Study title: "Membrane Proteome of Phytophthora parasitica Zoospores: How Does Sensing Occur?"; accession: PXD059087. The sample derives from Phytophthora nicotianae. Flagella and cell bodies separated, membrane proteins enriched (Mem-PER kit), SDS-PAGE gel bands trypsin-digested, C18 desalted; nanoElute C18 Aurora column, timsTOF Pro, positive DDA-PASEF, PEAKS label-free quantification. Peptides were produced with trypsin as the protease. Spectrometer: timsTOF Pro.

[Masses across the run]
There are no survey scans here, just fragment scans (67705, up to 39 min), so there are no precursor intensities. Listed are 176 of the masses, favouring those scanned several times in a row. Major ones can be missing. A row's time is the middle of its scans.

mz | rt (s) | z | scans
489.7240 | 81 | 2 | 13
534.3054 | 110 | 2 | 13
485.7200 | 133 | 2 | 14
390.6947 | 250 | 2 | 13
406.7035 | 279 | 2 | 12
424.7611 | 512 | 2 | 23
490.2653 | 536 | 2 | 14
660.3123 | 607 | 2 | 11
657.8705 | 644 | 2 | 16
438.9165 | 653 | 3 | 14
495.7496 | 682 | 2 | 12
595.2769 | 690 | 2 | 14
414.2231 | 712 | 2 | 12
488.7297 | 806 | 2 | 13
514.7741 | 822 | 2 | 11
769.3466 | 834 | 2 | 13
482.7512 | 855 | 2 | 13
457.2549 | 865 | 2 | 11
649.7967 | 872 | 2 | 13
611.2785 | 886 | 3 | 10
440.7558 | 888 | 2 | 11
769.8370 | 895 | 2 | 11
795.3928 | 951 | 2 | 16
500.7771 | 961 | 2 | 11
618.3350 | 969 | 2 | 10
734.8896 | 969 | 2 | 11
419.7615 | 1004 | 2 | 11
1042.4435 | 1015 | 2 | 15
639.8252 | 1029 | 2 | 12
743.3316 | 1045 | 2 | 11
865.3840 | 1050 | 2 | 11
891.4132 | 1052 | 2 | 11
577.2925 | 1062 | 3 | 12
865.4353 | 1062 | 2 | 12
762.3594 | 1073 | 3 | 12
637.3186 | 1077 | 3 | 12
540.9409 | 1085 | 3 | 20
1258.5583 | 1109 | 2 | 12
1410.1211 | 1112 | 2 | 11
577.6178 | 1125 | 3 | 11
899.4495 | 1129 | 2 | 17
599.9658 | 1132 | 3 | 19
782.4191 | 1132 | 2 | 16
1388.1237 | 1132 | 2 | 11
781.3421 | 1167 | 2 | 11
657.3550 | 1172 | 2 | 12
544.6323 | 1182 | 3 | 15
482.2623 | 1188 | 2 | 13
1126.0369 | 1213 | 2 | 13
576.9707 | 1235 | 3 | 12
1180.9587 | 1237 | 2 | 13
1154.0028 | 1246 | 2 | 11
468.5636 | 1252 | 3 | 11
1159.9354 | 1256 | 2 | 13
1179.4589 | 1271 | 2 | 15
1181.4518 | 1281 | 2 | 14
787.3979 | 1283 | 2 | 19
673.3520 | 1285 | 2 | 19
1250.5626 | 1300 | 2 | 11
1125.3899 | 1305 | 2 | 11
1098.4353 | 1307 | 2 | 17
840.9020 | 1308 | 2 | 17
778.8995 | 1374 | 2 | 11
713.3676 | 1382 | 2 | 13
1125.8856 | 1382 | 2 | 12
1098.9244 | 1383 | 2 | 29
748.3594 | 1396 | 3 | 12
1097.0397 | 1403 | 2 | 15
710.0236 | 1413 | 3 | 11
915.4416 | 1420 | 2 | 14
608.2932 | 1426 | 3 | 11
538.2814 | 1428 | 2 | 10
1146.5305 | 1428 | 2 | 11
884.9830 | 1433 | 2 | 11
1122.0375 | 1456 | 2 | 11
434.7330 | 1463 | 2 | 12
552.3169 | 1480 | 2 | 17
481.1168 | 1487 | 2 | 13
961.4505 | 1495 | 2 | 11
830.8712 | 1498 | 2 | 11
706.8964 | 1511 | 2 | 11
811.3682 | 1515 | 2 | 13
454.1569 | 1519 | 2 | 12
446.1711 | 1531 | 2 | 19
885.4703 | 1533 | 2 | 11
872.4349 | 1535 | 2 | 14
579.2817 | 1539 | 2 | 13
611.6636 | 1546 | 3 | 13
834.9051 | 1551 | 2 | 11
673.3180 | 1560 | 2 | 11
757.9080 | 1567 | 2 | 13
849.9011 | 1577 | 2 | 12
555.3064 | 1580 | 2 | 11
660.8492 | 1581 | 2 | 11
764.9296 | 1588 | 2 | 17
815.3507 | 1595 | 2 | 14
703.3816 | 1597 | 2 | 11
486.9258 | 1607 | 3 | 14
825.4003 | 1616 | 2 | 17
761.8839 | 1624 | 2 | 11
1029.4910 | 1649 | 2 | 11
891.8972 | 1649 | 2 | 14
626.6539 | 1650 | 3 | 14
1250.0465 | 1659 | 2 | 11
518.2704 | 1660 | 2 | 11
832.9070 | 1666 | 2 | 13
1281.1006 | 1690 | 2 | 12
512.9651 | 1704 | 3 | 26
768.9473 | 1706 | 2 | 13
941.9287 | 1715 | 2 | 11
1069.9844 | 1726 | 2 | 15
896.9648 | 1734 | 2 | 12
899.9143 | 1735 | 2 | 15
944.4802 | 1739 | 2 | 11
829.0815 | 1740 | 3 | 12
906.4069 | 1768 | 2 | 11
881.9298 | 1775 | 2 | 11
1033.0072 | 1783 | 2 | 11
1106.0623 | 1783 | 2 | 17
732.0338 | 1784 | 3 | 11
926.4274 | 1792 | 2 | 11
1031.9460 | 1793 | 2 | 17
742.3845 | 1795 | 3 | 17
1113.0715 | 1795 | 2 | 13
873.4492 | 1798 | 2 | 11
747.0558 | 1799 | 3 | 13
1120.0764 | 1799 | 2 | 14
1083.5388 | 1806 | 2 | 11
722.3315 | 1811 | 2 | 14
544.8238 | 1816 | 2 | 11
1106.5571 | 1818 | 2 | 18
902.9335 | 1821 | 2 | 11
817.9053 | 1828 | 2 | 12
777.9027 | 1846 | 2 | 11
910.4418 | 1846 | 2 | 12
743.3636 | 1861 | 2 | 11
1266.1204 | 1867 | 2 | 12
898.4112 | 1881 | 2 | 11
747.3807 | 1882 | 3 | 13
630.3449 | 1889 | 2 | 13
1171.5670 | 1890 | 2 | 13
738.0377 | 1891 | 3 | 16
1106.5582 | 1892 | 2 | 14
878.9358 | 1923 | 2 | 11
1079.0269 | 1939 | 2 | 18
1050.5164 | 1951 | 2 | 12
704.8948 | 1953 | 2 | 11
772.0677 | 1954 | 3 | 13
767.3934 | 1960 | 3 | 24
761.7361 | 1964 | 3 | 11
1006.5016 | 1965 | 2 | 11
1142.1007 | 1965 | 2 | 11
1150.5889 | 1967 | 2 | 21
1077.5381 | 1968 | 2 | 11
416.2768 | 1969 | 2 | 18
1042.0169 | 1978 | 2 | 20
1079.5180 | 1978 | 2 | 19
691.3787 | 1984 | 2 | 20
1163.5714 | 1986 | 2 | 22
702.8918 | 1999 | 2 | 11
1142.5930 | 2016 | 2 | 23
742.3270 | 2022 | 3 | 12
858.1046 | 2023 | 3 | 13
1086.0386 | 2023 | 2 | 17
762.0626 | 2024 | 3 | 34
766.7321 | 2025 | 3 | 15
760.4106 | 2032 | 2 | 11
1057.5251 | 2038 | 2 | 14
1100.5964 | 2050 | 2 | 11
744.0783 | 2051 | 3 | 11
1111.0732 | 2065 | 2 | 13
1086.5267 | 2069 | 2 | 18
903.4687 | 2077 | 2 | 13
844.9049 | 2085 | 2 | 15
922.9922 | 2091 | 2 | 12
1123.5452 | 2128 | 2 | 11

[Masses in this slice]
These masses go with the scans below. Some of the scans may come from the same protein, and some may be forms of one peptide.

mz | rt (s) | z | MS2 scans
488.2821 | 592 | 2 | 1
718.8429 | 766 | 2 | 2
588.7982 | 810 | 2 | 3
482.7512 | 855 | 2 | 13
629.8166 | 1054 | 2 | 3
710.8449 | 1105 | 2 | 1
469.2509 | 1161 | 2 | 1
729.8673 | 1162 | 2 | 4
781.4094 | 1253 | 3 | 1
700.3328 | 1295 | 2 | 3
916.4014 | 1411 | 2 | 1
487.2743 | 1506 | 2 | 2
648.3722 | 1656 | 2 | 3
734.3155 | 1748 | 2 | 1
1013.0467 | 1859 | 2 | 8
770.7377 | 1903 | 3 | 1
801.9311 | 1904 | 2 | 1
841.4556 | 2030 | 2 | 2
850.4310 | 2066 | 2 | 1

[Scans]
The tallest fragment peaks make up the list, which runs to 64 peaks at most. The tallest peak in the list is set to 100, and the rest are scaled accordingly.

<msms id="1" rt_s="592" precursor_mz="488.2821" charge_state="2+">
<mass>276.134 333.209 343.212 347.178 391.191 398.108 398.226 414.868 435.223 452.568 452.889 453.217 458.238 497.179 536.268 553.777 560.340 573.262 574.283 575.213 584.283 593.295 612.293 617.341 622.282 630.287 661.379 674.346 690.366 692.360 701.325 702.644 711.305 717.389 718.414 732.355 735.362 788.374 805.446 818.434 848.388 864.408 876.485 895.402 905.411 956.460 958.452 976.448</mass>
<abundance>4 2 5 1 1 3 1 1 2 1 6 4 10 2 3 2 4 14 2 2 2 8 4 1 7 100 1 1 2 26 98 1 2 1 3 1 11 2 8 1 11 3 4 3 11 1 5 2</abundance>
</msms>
Likeliest peptide: VAIVGTSGSGK
ID confidence: 0.90
Fragment matches:
  435.223 y5
  536.268 y6
  593.295 y7
  674.346 y8-H2O
  692.360 y8
  805.446 y9
  876.485 y10

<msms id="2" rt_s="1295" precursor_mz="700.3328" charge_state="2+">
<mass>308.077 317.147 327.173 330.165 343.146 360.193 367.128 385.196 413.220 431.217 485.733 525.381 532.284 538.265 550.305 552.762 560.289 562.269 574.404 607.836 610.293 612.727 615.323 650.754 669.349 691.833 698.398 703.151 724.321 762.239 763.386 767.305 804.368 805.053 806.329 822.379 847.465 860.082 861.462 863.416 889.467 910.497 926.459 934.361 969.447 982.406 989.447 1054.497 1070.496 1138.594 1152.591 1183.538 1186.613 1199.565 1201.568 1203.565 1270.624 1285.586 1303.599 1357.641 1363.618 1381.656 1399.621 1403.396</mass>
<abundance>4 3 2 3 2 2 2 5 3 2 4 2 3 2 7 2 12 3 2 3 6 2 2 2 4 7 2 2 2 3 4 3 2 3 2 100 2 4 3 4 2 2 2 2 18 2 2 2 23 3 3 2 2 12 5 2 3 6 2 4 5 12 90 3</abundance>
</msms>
Likeliest peptide: SIETFPDGYNTR
ID confidence: 0.90
Fragment matches:
  330.165 b3
  431.217 b4
  610.293 y5
  804.368 y7-H2O
  822.379 y7
  969.447 y8
  1070.496 y9

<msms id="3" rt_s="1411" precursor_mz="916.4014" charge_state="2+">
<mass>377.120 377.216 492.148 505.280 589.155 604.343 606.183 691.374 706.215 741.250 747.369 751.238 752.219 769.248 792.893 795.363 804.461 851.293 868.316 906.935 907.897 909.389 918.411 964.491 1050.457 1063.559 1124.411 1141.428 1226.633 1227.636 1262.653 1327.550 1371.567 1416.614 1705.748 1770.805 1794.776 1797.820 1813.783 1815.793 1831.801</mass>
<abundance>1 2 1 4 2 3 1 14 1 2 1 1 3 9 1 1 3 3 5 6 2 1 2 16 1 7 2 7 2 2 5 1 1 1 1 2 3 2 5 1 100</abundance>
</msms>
Likeliest peptide: SC(cam)EDNYVC(cam)ISVQTTR
ID confidence: 0.99
Fragment matches:
  377.216 y3
  492.148 b4
  505.280 y4
  589.155 b5-NH3
  604.343 y5
  606.183 b5
  691.374 y6
  741.250 a6
  751.238 b6-H2O
  752.219 b6-NH3
  769.248 b6
  804.461 y7
  851.293 b7-NH3
  868.316 b7
  907.897 parent-NH3(2+)
  964.491 y8
  1063.559 y9
  1124.411 b9-NH3
  1141.428 b9
  1226.633 y10
  1227.636 y10+i
  1327.550 b11
  1831.801 parent

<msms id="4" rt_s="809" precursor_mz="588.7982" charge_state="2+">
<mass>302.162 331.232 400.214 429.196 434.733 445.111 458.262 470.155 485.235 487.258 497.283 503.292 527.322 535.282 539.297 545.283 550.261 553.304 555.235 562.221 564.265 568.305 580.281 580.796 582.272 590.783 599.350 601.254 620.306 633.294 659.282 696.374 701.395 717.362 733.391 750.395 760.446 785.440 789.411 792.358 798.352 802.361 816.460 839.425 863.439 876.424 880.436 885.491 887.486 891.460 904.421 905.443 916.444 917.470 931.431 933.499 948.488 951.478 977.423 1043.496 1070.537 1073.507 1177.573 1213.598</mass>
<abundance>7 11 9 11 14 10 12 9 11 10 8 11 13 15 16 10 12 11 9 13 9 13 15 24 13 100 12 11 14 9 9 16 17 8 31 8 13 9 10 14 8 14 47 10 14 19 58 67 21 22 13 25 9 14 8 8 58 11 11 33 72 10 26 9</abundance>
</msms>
Likeliest peptide: no reliable match

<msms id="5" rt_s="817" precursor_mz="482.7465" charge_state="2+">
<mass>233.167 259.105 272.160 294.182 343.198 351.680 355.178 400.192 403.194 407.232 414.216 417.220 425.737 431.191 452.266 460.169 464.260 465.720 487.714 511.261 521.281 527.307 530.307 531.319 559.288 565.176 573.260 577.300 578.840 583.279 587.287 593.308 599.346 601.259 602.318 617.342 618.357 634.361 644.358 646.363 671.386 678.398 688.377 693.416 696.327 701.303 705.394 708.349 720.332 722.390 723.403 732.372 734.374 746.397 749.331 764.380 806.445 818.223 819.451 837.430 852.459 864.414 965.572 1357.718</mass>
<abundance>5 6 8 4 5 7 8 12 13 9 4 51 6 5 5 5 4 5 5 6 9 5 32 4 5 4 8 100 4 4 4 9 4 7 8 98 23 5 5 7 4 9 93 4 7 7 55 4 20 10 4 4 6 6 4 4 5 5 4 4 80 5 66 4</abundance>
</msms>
Likeliest peptide: EFASIGANR
ID confidence: 0.98
Fragment matches:
  259.105 b2-H2O
  272.160 internal-ASI
  400.192 y4-NH3
  417.220 y4
  530.307 y5
  587.287 b6-H2O
  617.342 y6
  688.377 y7

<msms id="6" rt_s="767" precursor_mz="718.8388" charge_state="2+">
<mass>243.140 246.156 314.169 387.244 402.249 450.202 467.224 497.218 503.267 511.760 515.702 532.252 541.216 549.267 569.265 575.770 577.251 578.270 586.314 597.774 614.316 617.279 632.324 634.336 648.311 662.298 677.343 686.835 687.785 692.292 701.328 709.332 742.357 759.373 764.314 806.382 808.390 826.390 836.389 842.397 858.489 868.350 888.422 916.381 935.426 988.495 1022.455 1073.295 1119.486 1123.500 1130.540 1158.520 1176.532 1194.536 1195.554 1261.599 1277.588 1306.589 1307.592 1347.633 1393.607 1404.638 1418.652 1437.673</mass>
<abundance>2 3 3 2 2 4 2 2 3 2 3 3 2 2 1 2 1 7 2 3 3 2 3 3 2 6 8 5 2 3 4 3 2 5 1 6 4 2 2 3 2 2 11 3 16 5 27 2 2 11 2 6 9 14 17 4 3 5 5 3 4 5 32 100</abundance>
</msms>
Likeliest peptide: LEATSEEVM(ox)NAAR
ID confidence: 0.99
Fragment matches:
  246.156 y2
  314.169 b3
  578.270 y5
  597.774 y11(2+)
  662.298 y12(2+)
  677.343 y6
  686.835 parent-CH4SO(2+)
  806.382 y7
  935.426 y8
  1022.455 y9
  1123.500 y10
  1130.540 y11-CH4SO
  1176.532 y11-H2O
  1194.536 y11

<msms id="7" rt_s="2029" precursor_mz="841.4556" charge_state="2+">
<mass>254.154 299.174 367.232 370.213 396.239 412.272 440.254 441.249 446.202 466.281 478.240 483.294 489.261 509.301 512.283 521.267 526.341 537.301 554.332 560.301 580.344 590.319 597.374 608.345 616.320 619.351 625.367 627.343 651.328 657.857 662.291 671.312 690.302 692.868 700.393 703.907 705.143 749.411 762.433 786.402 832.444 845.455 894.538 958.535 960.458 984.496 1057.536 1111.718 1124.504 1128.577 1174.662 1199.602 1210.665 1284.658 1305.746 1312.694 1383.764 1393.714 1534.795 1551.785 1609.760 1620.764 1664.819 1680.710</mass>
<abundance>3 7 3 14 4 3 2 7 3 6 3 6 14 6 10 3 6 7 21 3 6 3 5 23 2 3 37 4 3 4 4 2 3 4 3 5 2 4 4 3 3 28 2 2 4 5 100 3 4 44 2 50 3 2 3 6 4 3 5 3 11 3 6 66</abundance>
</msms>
Likeliest peptide: ANIALAAPDPEFSLPR
ID confidence: 0.90
Fragment matches:
  299.174 b3
  370.213 b4
  483.294 b5
  526.341 a6
  537.301 b6-NH3
  554.332 b6
  597.374 a7
  608.345 b7-NH3
  619.351 y5
  625.367 b7
  832.444 parent-H2O(2+)
  845.455 y7
  1057.536 y9
  1128.577 y10
  1199.602 y11
  1312.694 y12
  1393.714 b14-NH3

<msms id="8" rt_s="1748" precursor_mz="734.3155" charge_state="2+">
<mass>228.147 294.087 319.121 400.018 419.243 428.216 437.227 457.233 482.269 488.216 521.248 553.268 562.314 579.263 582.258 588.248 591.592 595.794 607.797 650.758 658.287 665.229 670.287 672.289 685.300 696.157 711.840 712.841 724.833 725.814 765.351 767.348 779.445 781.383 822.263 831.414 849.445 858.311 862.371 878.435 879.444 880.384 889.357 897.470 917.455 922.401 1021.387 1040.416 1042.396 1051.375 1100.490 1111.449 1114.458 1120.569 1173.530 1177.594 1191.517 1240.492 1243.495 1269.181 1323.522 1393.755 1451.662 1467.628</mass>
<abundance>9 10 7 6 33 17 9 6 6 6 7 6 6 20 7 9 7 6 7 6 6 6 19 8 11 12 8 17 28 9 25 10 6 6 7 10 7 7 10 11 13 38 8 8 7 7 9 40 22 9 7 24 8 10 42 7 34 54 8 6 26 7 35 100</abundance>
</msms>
Likeliest peptide: GAVEAC(cam)DWC(cam)PFR
ID confidence: 0.99
Fragment matches:
  419.243 y3
  428.216 b5
  588.248 b6
  670.287 y10(2+)
  765.351 y5
  862.371 y6-H2O
  880.384 y6
  889.357 b8
  1040.416 y7
  1111.449 y8
  1240.492 y9
  1467.628 parent

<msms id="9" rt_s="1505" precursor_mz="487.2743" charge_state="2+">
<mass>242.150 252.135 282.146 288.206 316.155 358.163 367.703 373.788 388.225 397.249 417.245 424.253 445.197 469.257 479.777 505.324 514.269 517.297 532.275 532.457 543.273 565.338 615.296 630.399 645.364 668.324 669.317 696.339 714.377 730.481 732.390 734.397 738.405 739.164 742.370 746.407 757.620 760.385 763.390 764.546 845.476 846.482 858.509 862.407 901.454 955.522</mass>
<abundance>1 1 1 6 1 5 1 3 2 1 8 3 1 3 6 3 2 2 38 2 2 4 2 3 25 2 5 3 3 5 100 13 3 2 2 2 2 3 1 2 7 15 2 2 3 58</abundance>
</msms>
Likeliest peptide: QLSLDELR
ID confidence: 0.98
Fragment matches:
  242.150 b2
  288.206 y2
  358.163 internal-LDE
  417.245 y3
  424.253 b4-H2O
  445.197 internal-SLDE
  514.269 y4-H2O
  532.275 y4
  645.364 y5
  668.324 b6-H2O
  669.317 b6-NH3
  714.377 y6-H2O
  732.390 y6
  845.476 y7

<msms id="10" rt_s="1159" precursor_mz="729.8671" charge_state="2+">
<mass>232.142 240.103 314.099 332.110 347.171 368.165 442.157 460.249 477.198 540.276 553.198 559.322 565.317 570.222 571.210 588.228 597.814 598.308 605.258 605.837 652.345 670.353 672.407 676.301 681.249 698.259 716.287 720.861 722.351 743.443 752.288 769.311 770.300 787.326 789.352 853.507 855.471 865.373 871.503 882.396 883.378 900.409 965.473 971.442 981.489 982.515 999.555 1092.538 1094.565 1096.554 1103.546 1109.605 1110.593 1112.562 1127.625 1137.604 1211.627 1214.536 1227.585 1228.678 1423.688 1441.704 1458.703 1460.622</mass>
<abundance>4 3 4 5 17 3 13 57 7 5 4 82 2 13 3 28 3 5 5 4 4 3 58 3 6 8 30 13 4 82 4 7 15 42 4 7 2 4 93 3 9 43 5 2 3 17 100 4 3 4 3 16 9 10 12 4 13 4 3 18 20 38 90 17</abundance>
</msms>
Likeliest peptide: DDTQQQAIVIDGR
ID confidence: 0.99
Fragment matches:
  232.142 y2
  314.099 b3-H2O
  332.110 b3
  347.171 y3
  442.157 b4-H2O
  460.249 y4
  559.322 y5
  570.222 b5-H2O
  588.228 b5
  605.837 y11-H2O(2+)
  672.407 y6
  716.287 b6
  720.861 parent-H2O(2+)
  743.443 y7
  769.311 b7-H2O
  770.300 b7-NH3
  787.326 b7
  871.503 y8
  882.396 b8-H2O
  883.378 b8-NH3
  900.409 b8
  999.555 y9
  1109.605 y10-H2O
  1110.593 y10-NH3
  1112.562 b10
  1127.625 y10
  1227.585 b11
  1228.678 y11

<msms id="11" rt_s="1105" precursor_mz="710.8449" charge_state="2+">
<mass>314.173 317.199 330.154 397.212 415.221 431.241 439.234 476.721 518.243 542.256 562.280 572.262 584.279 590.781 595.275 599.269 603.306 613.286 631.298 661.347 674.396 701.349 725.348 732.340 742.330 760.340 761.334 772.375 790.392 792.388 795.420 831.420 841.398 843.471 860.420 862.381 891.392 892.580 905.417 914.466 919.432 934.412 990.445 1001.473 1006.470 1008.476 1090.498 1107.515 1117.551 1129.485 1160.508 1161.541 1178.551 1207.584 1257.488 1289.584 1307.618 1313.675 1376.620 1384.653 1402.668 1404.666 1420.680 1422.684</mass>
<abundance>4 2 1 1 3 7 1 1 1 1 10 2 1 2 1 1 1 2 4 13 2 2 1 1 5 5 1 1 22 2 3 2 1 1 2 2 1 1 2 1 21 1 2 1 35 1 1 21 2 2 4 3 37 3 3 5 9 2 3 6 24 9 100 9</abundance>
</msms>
Compared with scan 6, this peptide measures about 15.99 Da lighter. Recurring here: scan 6's b3. Shifted by that mass: that scan's y5 to 562.280, y6 to 661.347, y7 to 790.392, y8 to 919.432, y9 to 1006.470.
Likeliest peptide: LEATSEEVMNAAR
ID confidence: 0.99
Fragment matches:
  314.173 b3
  317.199 y3
  397.212 b4-H2O
  415.221 b4
  431.241 y4
  562.280 y5
  603.306 a6
  613.286 b6-H2O
  631.298 b6
  661.347 y6
  732.340 a7
  742.330 b7-H2O
  760.340 b7
  772.375 y7-H2O
  790.392 y7
  841.398 b8-H2O
  919.432 y8
  990.445 b9
  1006.470 y9
  1090.498 y10-NH3
  1107.515 y10
  1161.541 y11-NH3
  1178.551 y11
  1289.584 y12-H2O
  1420.680 parent

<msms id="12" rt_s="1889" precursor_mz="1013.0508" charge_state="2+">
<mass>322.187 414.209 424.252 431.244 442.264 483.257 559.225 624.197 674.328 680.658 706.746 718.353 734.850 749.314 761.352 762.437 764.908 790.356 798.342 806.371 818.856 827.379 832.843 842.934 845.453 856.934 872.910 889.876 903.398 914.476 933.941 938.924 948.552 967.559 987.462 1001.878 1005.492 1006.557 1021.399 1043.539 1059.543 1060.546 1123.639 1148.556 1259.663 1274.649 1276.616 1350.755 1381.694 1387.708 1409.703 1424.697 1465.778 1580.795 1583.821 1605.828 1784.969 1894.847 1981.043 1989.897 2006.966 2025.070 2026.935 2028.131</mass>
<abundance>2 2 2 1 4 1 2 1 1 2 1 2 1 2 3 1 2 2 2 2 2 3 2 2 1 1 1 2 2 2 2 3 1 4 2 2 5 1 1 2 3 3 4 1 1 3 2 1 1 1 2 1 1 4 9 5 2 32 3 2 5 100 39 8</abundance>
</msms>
Likeliest peptide: LGAVTPVITNPDENLSLSGK
ID confidence: 0.60
Lower-ranked matches: anything else, probability 0.40
Fragment matches:
  424.252 b5-H2O
  442.264 b5
  842.934 y16(2+)
  948.552 b10-H2O
  1059.543 y10
  1060.546 y10+i
  1387.708 y13
  1583.821 y15
  2025.070 parent

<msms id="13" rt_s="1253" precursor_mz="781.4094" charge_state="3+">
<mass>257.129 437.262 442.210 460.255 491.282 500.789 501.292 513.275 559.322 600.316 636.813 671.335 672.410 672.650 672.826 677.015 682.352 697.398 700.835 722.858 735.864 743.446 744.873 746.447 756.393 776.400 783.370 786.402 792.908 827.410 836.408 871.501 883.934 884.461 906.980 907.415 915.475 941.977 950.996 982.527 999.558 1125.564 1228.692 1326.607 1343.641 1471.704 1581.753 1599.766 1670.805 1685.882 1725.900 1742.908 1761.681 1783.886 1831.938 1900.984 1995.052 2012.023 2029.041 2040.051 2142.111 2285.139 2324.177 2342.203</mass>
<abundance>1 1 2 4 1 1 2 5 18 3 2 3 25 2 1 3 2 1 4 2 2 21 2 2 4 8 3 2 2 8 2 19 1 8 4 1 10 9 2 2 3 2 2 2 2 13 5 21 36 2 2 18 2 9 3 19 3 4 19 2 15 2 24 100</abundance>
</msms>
Compared with scan 10, the neutral mass is about 883.49 Da heavier. Recurring here: that scan's y4, y5, y6, y7, y8 and y9. Moved by the same mass: scan 10's b5 to 1471.704 (b14 here), b6 to 1599.766 (b15 here), b7 to 1670.805 (b16 here), b8 to 1783.886 (b17 here).
Likeliest peptide: AELQASGVKDDTQQQAIVIDGR
ID confidence: 0.99
Fragment matches:
  460.255 y4
  491.282 y9-H2O(2+)
  513.275 b5
  559.322 y5
  672.410 y6
  677.015 y19(3+)
  743.446 y7
  756.393 b8
  871.501 y8
  883.934 b17-NH3(2+)
  915.475 y17(2+)
  941.977 b18(2+)
  950.996 y18(2+)
  982.527 y9-NH3
  999.558 y9
  1326.607 b13-NH3
  1343.641 b13
  1471.704 b14
  1581.753 b15-H2O
  1599.766 b15
  1670.805 b16
  1685.882 y15
  1725.900 y16-NH3
  1742.908 y16
  1783.886 b17
  1900.984 y18
  2012.023 y19-NH3
  2029.041 y19
  2142.111 y20
  2342.203 parent

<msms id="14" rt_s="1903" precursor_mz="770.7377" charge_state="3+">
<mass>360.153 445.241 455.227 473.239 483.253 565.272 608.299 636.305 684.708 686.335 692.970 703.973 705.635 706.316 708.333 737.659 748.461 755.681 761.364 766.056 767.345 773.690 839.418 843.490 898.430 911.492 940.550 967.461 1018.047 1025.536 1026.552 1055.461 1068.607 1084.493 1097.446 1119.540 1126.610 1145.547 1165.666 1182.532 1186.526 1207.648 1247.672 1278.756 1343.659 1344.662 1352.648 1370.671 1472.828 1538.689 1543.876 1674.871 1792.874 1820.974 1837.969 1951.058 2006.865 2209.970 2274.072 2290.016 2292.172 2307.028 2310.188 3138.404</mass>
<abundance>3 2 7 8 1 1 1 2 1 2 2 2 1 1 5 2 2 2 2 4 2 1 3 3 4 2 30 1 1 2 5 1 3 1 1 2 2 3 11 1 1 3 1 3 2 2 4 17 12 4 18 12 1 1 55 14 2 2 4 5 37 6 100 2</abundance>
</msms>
Likeliest peptide: SGNTIYMAGHLPQPAGGDLILGK
ID confidence: 0.99
Fragment matches:
  360.153 b4
  445.241 a5
  455.227 b5-H2O
  473.239 b5
  636.305 b6
  684.708 y20(3+)
  761.364 b15-NH3(2+)
  767.345 b7
  843.490 y9
  940.550 y10
  1018.047 y20-NH3(2+)
  1026.552 y20(2+)
  1068.607 y11
  1145.547 b11
  1165.666 y12
  1278.756 y13
  1352.648 b13-H2O
  1370.671 b13
  1472.828 y15
  1543.876 y16
  1837.969 y18
  1951.058 y19

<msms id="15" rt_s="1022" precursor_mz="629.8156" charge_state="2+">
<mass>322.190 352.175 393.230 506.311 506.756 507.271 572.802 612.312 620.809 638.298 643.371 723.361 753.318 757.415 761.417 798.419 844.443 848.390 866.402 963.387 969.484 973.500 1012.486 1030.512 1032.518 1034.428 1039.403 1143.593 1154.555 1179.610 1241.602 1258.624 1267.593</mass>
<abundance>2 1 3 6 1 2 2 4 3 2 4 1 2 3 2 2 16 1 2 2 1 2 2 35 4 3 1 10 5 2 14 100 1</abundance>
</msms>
Likeliest peptide: DIGESNHLAFR
ID confidence: 0.99
Fragment matches:
  322.190 y2
  393.230 y3
  506.311 y4
  506.756 y9-H2O(2+)
  620.809 parent-H2O(2+)
  643.371 y5
  753.318 b7
  757.415 y6
  844.443 y7
  848.390 b8-H2O
  866.402 b8
  973.500 y8
  1012.486 y9-H2O
  1030.512 y9
  1143.593 y10
  1258.624 parent

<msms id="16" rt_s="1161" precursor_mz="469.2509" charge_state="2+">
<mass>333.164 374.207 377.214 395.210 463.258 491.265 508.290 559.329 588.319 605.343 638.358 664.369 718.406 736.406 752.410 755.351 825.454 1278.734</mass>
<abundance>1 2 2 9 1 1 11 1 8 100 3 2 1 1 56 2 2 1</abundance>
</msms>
Likeliest peptide: GQFPIYGR
ID confidence: 0.99
Fragment matches:
  374.207 internal-PIY
  395.210 y3
  491.265 y4-NH3
  508.290 y4
  588.319 y5-NH3
  605.343 y5
  752.410 y6

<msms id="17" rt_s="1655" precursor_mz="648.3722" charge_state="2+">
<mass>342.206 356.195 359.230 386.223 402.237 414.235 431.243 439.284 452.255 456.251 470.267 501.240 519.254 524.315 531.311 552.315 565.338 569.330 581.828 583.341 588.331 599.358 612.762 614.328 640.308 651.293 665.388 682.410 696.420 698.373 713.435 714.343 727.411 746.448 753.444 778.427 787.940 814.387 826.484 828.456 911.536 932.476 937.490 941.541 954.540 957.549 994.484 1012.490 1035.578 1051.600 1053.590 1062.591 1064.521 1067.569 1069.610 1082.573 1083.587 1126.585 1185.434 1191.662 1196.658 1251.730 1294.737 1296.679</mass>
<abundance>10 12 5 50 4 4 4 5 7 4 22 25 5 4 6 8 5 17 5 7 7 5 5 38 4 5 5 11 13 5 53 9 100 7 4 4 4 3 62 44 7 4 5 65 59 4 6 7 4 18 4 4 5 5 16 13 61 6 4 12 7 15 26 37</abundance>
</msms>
Likeliest peptide: VIEQVLLDPNR
ID confidence: 0.99
Fragment matches:
  342.206 b3
  452.255 b4-H2O
  470.267 b4
  501.240 y4
  569.330 b5
  614.328 y5
  665.388 b6-NH3
  682.410 b6
  727.411 y6
  826.484 y7
  954.540 y8
  1083.587 y9
  1196.658 y10

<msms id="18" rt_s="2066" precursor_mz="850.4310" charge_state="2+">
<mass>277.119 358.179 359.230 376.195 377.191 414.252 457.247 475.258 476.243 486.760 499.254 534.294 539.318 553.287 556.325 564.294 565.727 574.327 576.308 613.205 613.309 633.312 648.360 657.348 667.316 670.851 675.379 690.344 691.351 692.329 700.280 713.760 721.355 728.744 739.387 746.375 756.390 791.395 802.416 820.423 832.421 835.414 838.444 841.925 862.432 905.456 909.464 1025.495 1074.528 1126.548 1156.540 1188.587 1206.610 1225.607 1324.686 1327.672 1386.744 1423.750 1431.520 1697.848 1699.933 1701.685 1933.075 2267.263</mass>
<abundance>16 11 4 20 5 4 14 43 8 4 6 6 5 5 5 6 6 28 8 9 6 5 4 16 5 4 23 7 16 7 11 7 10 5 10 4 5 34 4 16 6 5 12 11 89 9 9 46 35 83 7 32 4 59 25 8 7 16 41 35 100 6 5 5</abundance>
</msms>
Likeliest peptide: EFVVVTYATTLEDGR
ID confidence: 0.99
Fragment matches:
  277.119 b2
  358.179 b3-H2O
  376.195 b3
  457.247 b4-H2O
  475.258 b4
  556.325 b5-H2O
  574.327 b5
  613.309 y11(2+)
  675.379 b6
  690.344 y6
  791.395 y7
  820.423 b7-H2O
  838.444 b7
  841.925 parent-NH3(2+)
  862.432 y8
  909.464 b8
  1025.495 y9
  1126.548 y10
  1225.607 y11
  1324.686 y12
  1423.750 y13

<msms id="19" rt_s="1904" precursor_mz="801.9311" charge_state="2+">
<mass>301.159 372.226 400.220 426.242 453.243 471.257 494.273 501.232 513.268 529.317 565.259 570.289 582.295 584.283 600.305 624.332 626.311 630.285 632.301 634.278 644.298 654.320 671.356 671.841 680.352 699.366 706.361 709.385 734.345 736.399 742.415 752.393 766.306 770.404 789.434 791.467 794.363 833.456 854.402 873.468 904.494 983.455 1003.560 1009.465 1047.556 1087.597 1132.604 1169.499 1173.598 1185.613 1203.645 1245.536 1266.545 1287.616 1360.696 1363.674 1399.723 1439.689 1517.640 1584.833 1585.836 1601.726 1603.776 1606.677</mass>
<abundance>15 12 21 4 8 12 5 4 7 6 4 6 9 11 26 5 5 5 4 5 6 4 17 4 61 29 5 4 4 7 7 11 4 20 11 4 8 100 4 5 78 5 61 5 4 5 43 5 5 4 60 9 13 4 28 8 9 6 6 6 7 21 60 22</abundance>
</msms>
Likeliest peptide: SVNVAEVAPLEGYVR
ID confidence: 0.99
Fragment matches:
  372.226 a4
  400.220 b4
  453.243 b5-H2O
  471.257 b5
  494.273 y4
  582.295 b6-H2O
  600.305 b6
  699.366 b7
  736.399 y6
  742.415 a8
  752.393 b8-H2O
  770.404 b8
  833.456 y7
  904.494 y8
  1003.560 y9
  1132.604 y10
  1185.613 y11-H2O
  1203.645 y11
  1399.723 y13-NH3

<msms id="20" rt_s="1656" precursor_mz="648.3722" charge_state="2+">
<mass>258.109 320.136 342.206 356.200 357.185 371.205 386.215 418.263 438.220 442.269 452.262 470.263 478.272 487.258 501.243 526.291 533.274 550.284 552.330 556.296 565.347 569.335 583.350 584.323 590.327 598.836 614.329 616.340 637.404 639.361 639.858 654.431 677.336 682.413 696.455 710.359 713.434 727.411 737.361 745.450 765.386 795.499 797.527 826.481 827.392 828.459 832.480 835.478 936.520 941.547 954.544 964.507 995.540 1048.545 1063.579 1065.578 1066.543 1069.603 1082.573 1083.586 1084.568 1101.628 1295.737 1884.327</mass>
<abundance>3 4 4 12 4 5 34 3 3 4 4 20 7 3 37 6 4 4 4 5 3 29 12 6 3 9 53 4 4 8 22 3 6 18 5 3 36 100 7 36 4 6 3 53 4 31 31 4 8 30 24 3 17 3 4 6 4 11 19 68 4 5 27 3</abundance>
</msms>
Same precursor as scan 17 and at about the same time. Recurring here: that scan's b5, b6, y4, y5, y6, y7, y8 and y9.
Likeliest peptide: VIEQVLLDPNR
ID confidence: 0.99
Fragment matches:
  258.109 internal-EQ
  342.206 b3
  386.215 y3
  442.269 a4
  470.263 b4
  501.243 y4
  569.335 b5
  590.327 y10-NH3(2+)
  598.836 y10(2+)
  614.329 y5
  639.361 parent-H2O(2+)
  639.858 parent-NH3(2+)
  682.413 b6
  727.411 y6
  795.499 b7
  826.481 y7
  936.520 y8-H2O
  954.544 y8
  1065.578 y9-H2O
  1066.543 y9-NH3
  1083.586 y9
  1295.737 parent
Probable co-eluting peptide: VLSYSPSTLSLK/2 at m/z 647.87, with y7 745.450, y8 832.480, y9 995.540, y10 1082.573

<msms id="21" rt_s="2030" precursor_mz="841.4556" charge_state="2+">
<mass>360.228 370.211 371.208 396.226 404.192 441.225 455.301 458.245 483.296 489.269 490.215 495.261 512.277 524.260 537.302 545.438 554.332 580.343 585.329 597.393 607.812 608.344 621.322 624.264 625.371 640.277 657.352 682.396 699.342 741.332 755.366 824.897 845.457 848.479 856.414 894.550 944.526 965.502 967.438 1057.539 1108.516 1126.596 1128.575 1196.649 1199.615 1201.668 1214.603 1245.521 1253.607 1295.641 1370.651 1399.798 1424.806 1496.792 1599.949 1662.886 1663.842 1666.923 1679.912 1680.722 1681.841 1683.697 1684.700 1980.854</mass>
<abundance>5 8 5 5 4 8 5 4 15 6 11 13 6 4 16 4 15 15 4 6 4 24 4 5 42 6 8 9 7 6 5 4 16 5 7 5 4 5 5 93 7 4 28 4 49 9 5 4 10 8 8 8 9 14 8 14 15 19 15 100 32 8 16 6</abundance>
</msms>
Same precursor as scan 7 and at about the same time. Shared peaks include that scan's b4, b5, b6, b7, y7, y9, y10 and y11.
Likeliest peptide: ANIALAAPDPEFSLPR
ID confidence: 0.90
Fragment matches:
  370.211 b4
  455.301 a5
  483.296 b5
  537.302 b6-NH3
  554.332 b6
  608.344 b7-NH3
  625.371 b7
  845.457 y7
  1057.539 y9
  1128.575 y10
  1199.615 y11

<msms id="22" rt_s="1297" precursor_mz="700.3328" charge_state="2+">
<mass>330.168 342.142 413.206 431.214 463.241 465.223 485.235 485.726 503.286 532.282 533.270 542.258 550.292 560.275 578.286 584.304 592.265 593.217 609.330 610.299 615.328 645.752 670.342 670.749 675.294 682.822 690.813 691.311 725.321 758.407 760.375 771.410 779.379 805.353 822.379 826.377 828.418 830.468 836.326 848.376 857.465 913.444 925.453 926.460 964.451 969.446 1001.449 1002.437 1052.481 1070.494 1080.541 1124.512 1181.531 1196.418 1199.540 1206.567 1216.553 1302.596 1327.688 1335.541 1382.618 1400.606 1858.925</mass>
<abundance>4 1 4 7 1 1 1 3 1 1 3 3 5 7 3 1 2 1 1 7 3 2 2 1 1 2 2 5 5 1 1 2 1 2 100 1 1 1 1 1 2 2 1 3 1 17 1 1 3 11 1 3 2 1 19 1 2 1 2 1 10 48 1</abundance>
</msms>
Same precursor as scan 2 and at about the same time. Recurring here: scan 2's b3, b4, y5, y7, y8 and y9.
Likeliest peptide: SIETFPDGYNTR
ID confidence: 0.99
Fragment matches:
  330.168 b3
  413.206 b4-H2O
  431.214 b4
  485.235 y8(2+)
  550.292 a5
  560.275 b5-H2O
  578.286 b5
  610.299 y5
  725.321 y6
  805.353 y7-NH3
  822.379 y7
  969.446 y8
  1052.481 y9-H2O
  1070.494 y9
  1181.531 y10-H2O
  1199.540 y10

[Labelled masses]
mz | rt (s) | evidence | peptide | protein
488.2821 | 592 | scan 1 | VAIVGTSGSGK | Iron-sulfur clusters transporter atm1, mitochondrial (W2G0B6)
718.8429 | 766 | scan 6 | LEATSEEVM(ox)NAAR | Iron-sulfur clusters transporter atm1, mitochondrial (W2G0B6)
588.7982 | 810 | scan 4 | unknown | -
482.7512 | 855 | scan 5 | EFASIGANR | Iron-sulfur clusters transporter atm1, mitochondrial (W2G0B6)
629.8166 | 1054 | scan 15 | DIGESNHLAFR | START domain-containing protein (W2I1A4)
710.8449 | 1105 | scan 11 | LEATSEEVMNAAR | Iron-sulfur clusters transporter atm1, mitochondrial (W2G0B6)
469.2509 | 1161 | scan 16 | GQFPIYGR | START domain-containing protein (W2I1A4)
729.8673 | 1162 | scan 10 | DDTQQQAIVIDGR | Phospholipid-transporting ATPase (W2JAQ1)
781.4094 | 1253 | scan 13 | AELQASGVKDDTQQQAIVIDGR | Phospholipid-transporting ATPase (W2JAQ1)
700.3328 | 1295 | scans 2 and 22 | SIETFPDGYNTR | Iron-sulfur clusters transporter atm1, mitochondrial (W2G0B6)
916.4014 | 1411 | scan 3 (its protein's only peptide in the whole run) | SC(cam)EDNYVC(cam)ISVQTTR | Kinesin protein (W2INF9) (rests on one peptide)
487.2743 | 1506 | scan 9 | QLSLDELR | Iron-sulfur clusters transporter atm1, mitochondrial (W2G0B6)
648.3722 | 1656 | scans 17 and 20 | VIEQVLLDPNR | START domain-containing protein (W2I1A4)
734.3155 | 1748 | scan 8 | GAVEAC(cam)DWC(cam)PFR | START domain-containing protein (W2I1A4)
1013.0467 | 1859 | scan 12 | LGAVTPVITNPDENLSLSGK (uncertain) | Iron-sulfur clusters transporter atm1, mitochondrial (W2G0B6), if the peptide is right
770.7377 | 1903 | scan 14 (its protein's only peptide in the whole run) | SGNTIYMAGHLPQPAGGDLILGK | Endoribonuclease L-PSP/chorismate mutase-like domain-containing protein (W2H8S5) (rests on one peptide)
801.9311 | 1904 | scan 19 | SVNVAEVAPLEGYVR | START domain-containing protein (W2I1A4)
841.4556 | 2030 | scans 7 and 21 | ANIALAAPDPEFSLPR | Phospholipid-transporting ATPase (W2JAQ1)
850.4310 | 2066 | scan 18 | EFVVVTYATTLEDGR | START domain-containing protein (W2I1A4)

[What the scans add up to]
- Scans 1, 2, 5, 6, 9, 11 and 22: 5 peptides of Iron-sulfur clusters transporter atm1, mitochondrial (L915_17180, W2G0B6). These scans cover residues 470-480, 507-514, 540-552, 559-570 and 619-627 of its 697 residues. Scan 12 may belong here too.
- Scans 7, 10, 13 and 21: 3 peptides of Phospholipid-transporting ATPase (L916_05964, W2JAQ1). These scans cover residues 867-888 and 1492-1507 of its 1516 residues.
- Scans 8, 15, 16, 17, 18, 19 and 20: 6 peptides of START domain-containing protein (AM587_10008497, W2I1A4). These scans cover residues 70-81, 92-102, 118-128, 134-156 and 163-177 of its 240 residues.